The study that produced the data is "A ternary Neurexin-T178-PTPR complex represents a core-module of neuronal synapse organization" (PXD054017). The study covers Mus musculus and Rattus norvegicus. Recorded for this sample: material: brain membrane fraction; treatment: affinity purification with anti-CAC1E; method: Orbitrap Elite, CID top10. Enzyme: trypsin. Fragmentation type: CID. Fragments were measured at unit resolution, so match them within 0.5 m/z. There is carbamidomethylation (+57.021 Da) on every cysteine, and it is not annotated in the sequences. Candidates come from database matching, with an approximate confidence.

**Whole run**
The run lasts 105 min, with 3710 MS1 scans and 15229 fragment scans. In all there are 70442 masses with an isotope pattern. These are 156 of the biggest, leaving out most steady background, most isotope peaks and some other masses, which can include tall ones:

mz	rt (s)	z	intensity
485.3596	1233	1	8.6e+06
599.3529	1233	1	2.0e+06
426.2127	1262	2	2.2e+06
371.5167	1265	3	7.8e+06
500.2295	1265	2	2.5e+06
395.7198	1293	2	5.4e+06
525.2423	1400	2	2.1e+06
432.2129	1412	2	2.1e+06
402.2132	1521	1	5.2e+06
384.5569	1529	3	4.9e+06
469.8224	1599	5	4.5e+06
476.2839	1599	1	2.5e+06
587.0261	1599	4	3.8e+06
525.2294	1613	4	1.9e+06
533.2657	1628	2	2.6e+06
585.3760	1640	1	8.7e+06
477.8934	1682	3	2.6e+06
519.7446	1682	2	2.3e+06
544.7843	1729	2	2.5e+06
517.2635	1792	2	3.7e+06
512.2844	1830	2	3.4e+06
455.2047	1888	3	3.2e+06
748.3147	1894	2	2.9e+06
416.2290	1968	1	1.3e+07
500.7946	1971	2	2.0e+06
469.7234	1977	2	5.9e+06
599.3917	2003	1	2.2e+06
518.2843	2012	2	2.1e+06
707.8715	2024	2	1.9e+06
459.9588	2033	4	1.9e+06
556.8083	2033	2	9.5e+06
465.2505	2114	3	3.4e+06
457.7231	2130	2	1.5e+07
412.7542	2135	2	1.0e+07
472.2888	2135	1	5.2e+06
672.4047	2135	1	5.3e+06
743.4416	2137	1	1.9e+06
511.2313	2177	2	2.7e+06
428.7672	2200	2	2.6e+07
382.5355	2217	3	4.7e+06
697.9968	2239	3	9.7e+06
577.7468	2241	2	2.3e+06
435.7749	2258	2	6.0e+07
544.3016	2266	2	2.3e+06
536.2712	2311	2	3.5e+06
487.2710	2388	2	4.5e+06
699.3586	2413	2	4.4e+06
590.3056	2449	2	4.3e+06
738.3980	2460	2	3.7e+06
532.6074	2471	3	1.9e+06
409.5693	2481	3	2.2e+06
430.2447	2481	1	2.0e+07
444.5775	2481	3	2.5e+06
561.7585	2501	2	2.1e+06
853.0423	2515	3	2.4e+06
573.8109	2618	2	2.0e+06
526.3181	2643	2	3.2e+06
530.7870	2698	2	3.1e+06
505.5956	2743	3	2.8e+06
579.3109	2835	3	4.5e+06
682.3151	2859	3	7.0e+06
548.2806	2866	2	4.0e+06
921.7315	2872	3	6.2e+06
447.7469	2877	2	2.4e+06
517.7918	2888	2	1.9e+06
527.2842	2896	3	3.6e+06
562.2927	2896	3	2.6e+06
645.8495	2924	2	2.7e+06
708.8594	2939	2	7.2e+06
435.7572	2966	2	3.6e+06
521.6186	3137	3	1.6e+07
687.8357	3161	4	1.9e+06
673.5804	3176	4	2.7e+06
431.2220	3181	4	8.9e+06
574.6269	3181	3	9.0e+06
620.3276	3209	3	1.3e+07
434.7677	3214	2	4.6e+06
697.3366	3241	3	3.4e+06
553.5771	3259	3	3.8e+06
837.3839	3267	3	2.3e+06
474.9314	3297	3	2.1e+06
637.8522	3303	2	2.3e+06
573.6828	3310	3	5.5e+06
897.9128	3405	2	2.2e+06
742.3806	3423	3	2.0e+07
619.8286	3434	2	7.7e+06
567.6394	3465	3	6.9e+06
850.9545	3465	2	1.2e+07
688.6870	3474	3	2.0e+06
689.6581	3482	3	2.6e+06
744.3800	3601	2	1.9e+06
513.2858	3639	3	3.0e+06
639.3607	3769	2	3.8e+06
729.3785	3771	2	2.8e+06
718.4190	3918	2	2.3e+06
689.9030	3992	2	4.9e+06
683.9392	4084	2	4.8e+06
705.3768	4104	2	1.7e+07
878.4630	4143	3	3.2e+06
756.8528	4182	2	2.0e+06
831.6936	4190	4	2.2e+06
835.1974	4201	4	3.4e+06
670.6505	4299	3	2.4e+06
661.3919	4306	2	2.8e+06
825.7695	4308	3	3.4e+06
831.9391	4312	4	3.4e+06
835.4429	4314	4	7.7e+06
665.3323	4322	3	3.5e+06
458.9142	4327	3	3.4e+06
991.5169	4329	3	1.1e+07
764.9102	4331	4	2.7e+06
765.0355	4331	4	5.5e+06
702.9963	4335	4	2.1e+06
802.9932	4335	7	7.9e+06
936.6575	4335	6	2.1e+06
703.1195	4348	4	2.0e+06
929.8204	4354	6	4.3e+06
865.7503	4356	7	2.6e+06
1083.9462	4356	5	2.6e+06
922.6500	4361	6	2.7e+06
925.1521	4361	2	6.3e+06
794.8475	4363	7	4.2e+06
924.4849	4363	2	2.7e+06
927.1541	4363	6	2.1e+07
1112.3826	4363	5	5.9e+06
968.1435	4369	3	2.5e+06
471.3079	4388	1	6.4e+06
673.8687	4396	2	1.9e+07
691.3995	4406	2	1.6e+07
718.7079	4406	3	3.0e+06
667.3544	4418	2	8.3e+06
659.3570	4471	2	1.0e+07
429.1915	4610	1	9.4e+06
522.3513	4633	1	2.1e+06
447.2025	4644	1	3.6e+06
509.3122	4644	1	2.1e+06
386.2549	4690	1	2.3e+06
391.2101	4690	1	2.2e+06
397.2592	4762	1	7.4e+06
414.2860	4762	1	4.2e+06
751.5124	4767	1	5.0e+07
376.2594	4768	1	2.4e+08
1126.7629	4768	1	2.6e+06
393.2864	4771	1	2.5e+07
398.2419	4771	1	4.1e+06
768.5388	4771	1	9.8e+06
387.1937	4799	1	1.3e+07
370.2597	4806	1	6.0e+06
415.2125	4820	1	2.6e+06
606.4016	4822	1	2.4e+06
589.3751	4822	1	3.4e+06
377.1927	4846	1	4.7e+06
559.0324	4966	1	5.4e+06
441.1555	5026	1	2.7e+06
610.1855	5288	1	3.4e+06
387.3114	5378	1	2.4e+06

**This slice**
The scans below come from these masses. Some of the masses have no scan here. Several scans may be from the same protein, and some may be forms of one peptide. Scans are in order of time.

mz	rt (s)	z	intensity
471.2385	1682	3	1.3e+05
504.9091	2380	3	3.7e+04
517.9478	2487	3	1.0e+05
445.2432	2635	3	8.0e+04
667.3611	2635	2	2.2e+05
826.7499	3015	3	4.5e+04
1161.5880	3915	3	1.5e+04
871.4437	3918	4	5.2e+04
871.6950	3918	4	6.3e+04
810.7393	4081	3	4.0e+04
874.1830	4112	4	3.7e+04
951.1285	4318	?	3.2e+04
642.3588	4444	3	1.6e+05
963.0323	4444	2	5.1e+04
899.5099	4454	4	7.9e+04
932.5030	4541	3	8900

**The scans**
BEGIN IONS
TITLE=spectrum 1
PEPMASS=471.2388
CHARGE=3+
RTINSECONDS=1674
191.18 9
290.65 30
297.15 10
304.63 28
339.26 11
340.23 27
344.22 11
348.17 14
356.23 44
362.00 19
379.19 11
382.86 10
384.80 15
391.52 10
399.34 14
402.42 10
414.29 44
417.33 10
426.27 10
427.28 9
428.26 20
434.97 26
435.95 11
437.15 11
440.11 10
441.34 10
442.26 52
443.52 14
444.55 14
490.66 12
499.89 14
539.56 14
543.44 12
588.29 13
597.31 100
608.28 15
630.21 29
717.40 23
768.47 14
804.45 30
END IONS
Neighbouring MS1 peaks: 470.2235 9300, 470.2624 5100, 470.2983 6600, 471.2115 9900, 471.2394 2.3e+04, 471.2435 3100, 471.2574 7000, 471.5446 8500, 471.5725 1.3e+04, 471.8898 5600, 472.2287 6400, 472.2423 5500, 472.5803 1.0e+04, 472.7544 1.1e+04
Possible sequences: {"SHHVFSSSEPLGK": "99%"}
Labelled peaks:
290.65  b8+++
304.63  b5++
339.26  b6-H2O++
348.17  b6++
382.86  b7-H2O++
414.29  y4+
426.27  b8-H2O++
442.26  y12+++
499.89  b9++
543.44  y5+
608.28  b5+
717.40  y7+
804.45  y8+

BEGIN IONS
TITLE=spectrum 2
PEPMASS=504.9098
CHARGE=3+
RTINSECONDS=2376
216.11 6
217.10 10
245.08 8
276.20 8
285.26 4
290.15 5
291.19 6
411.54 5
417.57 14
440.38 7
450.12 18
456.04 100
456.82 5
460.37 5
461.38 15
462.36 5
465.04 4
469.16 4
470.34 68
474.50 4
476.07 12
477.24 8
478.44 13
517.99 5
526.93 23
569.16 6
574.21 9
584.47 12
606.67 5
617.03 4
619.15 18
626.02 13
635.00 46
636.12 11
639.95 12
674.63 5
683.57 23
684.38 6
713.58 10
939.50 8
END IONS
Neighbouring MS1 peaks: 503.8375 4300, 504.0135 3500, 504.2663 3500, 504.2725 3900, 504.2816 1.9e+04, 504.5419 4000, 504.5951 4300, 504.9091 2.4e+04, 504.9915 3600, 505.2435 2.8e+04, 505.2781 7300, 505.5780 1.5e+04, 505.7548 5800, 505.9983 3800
Possible sequences: {"FPTDLPGTDEHQR": "99%"}
Labelled peaks:
217.10  a2+
245.08  b2+
440.38  y3+
456.04  y12+++
461.38  b4+ or y8-H2O++
470.34  y8++
517.99  y9-H2O++
526.93  y9++
569.16  y4+
574.21  b5+
584.47  y10++
626.02  y11-H2O++
635.00  y11++
683.57  y12++
939.50  y8+

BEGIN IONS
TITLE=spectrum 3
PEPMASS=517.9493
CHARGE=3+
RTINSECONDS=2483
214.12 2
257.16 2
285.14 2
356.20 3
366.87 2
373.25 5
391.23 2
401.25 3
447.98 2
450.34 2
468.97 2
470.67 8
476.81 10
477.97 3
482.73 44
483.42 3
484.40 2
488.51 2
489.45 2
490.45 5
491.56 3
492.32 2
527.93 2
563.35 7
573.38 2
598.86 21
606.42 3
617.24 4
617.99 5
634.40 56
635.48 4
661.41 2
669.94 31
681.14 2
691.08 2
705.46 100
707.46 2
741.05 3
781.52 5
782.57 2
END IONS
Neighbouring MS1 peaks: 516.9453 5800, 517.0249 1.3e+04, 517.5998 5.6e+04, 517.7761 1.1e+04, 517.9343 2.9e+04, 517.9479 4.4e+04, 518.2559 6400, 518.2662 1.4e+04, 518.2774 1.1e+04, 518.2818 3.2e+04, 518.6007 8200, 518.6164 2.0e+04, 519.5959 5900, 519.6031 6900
Possible sequences: no reliable match

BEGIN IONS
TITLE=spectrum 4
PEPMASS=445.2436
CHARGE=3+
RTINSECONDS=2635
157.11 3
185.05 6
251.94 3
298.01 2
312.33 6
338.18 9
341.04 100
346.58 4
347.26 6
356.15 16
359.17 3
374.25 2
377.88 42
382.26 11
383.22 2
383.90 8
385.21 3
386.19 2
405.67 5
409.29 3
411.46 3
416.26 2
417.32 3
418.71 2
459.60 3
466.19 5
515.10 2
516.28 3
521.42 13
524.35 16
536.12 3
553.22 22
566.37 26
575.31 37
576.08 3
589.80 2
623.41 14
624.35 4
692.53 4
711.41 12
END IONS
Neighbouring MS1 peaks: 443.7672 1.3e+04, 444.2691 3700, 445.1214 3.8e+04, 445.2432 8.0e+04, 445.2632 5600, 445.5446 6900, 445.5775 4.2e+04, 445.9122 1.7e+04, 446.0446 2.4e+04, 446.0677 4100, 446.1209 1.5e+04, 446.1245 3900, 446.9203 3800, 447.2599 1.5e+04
Possible sequences: {"LAPEIVSASQYR": "99%"}
Labelled peaks:
312.33  b6++
338.18  y2+
356.15  y6++ or b7++
382.26  b8-H2O++
405.67  y7++
466.19  y3+
524.35  b5+
553.22  y4+
566.37  y10-H2O++
575.31  y10++
623.41  b6+
711.41  y6+

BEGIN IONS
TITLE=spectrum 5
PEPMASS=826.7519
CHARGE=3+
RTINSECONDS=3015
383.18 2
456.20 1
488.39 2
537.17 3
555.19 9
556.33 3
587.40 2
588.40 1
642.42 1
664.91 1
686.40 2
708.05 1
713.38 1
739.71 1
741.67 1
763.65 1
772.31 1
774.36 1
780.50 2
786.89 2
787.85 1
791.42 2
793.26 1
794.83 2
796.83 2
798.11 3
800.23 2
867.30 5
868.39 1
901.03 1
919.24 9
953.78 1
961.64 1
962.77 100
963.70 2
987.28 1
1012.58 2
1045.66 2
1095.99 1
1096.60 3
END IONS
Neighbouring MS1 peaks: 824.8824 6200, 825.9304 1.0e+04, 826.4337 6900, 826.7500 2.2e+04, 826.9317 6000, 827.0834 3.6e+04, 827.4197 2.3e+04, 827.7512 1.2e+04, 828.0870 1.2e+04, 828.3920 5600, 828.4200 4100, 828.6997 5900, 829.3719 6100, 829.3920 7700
Possible sequences: {"DTAPAVSPQPPAQEQDCVVVITR": "90%"}
Labelled peaks:
537.17  b6-H2O+
555.19  b6+
556.33  b6+ M+1
587.40  y5+
588.40  y5+ M+1
867.30  b9+
868.39  b9+ M+1
919.24  y16++
962.77  y17++

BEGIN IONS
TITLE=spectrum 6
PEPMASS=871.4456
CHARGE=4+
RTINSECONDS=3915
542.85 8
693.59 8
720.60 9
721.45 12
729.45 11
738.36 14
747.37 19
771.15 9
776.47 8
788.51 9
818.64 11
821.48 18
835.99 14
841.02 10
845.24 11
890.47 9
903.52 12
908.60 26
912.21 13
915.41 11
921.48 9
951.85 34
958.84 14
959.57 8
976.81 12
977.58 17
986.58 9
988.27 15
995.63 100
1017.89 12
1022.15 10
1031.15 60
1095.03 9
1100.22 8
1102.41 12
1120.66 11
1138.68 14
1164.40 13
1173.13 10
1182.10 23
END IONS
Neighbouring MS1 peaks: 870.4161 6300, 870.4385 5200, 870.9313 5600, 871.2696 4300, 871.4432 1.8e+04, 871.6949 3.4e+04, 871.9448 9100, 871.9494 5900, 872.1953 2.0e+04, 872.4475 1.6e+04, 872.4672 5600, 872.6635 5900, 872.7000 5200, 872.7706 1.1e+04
Possible sequences: {"AATSTSSSQLSVSSQASSSSTQLQLHSLLSSISSK": "90%"}
Labelled peaks:
721.45  y7+
771.15  y14++
821.48  b9+
903.52  y9-H2O+
908.60  y17++
921.48  y9+ or b20++
951.85  y18++
995.63  y19++
1031.15  y20++
1095.03  y21++
1120.66  b12+
1138.68  y22++
1182.10  y23++

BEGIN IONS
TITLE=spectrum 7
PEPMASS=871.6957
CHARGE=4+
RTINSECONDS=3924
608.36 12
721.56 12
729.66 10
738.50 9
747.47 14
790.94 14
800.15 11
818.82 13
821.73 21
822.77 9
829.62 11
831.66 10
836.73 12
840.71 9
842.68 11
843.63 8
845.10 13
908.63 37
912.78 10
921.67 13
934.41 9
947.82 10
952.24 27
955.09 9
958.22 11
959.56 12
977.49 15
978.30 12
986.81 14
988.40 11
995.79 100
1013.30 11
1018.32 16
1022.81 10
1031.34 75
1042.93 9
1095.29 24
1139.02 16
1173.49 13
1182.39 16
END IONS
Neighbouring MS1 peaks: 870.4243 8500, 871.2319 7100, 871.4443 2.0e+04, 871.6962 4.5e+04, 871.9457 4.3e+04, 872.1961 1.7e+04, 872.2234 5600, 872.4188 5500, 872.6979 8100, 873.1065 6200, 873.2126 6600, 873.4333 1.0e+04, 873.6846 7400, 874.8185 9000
Possible sequences: {"AATSTSSSQLSVSSQASSSSTQLQLHSLLSSISSK as its M+1 isotope": "90%"}
Labelled peaks:
608.36  y6+
721.56  y7+
790.94  b17++
908.63  y17++
921.67  y9+ or b20++
934.41  b10+
952.24  y18++
995.79  y19++
1031.34  y20++
1095.29  y21++
1139.02  y22++
1182.39  y23++

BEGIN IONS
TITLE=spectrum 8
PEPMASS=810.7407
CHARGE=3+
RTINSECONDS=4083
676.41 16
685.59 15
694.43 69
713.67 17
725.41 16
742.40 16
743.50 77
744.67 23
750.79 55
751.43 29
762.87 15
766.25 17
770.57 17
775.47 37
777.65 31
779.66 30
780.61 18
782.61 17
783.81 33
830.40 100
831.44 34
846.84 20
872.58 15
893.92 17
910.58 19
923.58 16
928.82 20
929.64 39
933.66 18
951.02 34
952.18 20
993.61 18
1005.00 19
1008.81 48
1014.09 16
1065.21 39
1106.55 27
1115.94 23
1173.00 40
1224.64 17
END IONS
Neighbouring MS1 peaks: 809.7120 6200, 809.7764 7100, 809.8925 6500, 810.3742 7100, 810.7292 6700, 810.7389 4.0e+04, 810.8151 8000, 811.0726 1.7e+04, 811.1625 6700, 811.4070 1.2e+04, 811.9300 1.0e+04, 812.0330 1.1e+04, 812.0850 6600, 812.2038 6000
Possible sequences: {"TFCFANNGQALYLVSPTEIQR as its M+1 isotope": "60%"}
Labelled peaks:
685.59  b12-H2O++
694.43  b12++
725.41  y6-H2O+
743.50  y6+
744.67  y6+ M+1
750.79  b13++
830.40  y7+
831.44  y7+ M+1
929.64  y8+
1224.64  b11+

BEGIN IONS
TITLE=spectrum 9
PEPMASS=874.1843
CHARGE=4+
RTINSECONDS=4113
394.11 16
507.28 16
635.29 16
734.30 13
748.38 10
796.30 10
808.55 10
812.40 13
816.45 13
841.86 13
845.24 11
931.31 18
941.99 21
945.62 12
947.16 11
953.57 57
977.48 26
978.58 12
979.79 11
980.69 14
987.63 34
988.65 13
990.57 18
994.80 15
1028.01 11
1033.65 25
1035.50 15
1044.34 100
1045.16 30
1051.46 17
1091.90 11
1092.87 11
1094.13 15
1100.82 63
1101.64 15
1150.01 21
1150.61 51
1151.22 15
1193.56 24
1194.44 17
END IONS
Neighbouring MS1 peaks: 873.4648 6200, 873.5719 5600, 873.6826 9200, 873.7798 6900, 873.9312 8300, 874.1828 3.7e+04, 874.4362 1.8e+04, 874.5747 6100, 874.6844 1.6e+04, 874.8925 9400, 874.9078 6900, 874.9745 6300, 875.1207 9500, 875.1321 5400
Possible sequences: {"VLQYLQQETQATHCCLLLVSEDNLQLSCK as its M+2 isotope": "85%"}
Labelled peaks:
394.11  y3+
507.28  y4+
635.29  y5+
748.38  y6+
816.45  y14++
977.48  y8+
978.58  y8+ M+1
987.63  b16++
1044.34  b17++
1051.46  y26+++
1094.13  y27+++
1100.82  b18++
1150.01  b19++
1193.56  y10+
1194.44  y10+ M+1

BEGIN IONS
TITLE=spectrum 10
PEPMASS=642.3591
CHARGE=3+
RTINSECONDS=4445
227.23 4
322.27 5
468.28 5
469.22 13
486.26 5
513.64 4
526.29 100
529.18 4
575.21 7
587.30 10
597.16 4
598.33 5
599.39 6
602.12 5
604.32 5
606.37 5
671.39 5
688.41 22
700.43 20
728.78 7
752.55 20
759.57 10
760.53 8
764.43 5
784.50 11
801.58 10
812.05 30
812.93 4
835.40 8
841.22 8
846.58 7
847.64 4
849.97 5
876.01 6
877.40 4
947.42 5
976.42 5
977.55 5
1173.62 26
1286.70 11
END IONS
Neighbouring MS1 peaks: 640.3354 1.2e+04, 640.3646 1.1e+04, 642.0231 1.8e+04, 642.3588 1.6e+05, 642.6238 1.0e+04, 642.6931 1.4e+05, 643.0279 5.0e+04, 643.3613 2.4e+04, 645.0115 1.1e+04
Possible sequences: {"IIYNALIENELLGFFR": "99%"}
Labelled peaks:
227.23  b2+
322.27  y2+
469.22  y3+
486.26  b4-H2O+
526.29  y4+
575.21  b5+
587.30  b10++
671.39  b6-NH3+
688.41  b6+
700.43  b12++
752.55  y6+
759.57  y13-H2O++
784.50  b7-NH3+
801.58  b7+
841.22  y14-H2O++
849.97  y14++
876.01  b15++
977.55  y8-H2O+
1173.62  b10+
1286.70  b11+

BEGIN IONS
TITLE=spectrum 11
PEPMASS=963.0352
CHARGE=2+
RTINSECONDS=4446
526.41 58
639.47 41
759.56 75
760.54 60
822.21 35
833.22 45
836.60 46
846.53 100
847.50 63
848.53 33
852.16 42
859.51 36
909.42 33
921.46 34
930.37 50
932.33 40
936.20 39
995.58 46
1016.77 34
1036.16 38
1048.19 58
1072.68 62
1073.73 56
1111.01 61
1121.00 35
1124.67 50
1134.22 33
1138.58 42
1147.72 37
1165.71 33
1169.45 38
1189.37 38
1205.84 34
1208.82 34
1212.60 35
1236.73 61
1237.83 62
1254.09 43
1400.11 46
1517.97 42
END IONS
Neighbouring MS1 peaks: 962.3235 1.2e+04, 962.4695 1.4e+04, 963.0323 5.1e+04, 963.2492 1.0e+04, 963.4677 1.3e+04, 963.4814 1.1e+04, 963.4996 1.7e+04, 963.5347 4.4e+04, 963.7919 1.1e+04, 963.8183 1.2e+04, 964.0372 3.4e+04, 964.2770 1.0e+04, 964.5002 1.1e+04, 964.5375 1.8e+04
Possible sequences: {"IIYNALIENELLGFFR": "90%"}
Labelled peaks:
526.41  y4+
639.47  y5+
995.58  y8+
1124.67  y9+
1237.83  y10+

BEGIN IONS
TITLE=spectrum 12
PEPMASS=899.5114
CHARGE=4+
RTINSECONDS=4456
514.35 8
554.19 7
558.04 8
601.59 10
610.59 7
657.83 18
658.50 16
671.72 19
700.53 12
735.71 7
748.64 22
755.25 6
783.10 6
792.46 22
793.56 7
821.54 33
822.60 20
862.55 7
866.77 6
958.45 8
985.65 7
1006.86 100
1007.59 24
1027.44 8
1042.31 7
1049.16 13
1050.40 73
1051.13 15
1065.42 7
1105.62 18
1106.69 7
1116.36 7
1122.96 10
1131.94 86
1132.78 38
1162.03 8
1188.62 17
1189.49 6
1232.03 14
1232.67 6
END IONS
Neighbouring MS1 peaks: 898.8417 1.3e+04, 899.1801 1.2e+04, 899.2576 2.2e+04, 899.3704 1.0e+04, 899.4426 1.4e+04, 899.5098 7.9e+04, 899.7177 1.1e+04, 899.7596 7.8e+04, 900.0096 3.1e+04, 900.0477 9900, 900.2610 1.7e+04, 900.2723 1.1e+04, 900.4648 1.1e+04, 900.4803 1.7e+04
Possible sequences: {"REDLPPLPTLSLYSPGLQQLAHLLLEADPIKR as its M+1 isotope": "85%"}
Labelled peaks:
514.35  b4+
671.72  y18+++
700.53  y19+++
748.64  b13++
821.54  b7+
822.60  b7+ M+1
958.45  y17++
1006.86  y18++
1050.40  y19++
1065.42  y29+++
1131.94  y20++
1188.62  y21++
1232.03  y22++

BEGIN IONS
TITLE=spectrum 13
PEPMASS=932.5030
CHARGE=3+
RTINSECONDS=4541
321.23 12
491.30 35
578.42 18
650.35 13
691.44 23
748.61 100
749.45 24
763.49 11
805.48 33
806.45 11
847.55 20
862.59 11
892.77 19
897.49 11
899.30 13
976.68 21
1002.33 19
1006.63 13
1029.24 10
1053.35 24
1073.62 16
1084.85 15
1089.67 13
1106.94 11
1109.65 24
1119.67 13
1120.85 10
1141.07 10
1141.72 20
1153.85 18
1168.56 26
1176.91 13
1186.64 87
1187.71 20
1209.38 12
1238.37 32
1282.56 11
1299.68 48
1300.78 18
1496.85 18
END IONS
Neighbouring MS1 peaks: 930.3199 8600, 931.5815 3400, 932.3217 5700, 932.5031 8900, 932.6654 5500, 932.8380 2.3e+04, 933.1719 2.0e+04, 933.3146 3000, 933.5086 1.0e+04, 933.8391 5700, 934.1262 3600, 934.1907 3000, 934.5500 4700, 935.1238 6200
Possible sequences: {"SSLNIIDCVAILPFYLEVGLSGLSSK": "99%"}
Labelled peaks:
321.23  y3+
491.30  y5+
578.42  y6+
691.44  y7+
748.61  y8+
749.45  y8+ M+1
763.49  b14-H2O++
805.48  y15++
847.55  y9+
897.49  y17++
976.68  y10+
1053.35  b19++
1073.62  b10+
1084.85  y20++
1089.67  y11+
1109.65  b20++
1141.07  y21++
1168.56  b11-H2O+
1186.64  b11+
1187.71  b11+ M+1
1238.37  b23++
1299.68  b12+
1300.78  b12+ M+1
1496.85  y14+

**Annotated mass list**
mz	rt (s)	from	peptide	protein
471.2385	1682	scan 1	SHHVFSSSEPLGK	Prag1
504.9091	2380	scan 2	FPTDLPGTDEHQR	Kcnb2
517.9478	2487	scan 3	unknown	-
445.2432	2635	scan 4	LAPEIVSASQYR	Prag1
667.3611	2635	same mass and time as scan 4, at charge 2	LAPEIVSASQYR	Prag1
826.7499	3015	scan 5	DTAPAVSPQPPAQEQDCVVVITR	Prag1
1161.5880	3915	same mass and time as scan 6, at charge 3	AATSTSSSQLSVSSQASSSSTQLQLHSLLSSISSK	Prag1
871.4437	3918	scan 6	AATSTSSSQLSVSSQASSSSTQLQLHSLLSSISSK	Prag1
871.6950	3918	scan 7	AATSTSSSQLSVSSQASSSSTQLQLHSLLSSISSK as its M+1 isotope	Prag1
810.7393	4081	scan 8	TFCFANNGQALYLVSPTEIQR as its M+1 isotope (uncertain)	Stxbp5, if the peptide is right
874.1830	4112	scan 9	VLQYLQQETQATHCCLLLVSEDNLQLSCK as its M+2 isotope	Pde2a
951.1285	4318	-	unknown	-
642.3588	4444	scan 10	IIYNALIENELLGFFR	Trhde
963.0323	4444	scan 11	IIYNALIENELLGFFR	Trhde
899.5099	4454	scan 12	REDLPPLPTLSLYSPGLQQLAHLLLEADPIKR as its M+1 isotope	Prag1
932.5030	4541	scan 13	SSLNIIDCVAILPFYLEVGLSGLSSK	Kcnc3

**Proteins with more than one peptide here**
- Scans 1, 4, 5, 6, 7 and 12: 5 peptides of Inactive tyrosine-protein kinase PRAG1 (Prag1, Q571I4, Mus musculus). These scans cover residues 850-862, 892-926, 1050-1072, 1206-1217 and 1251-1282 of its 1373 residues.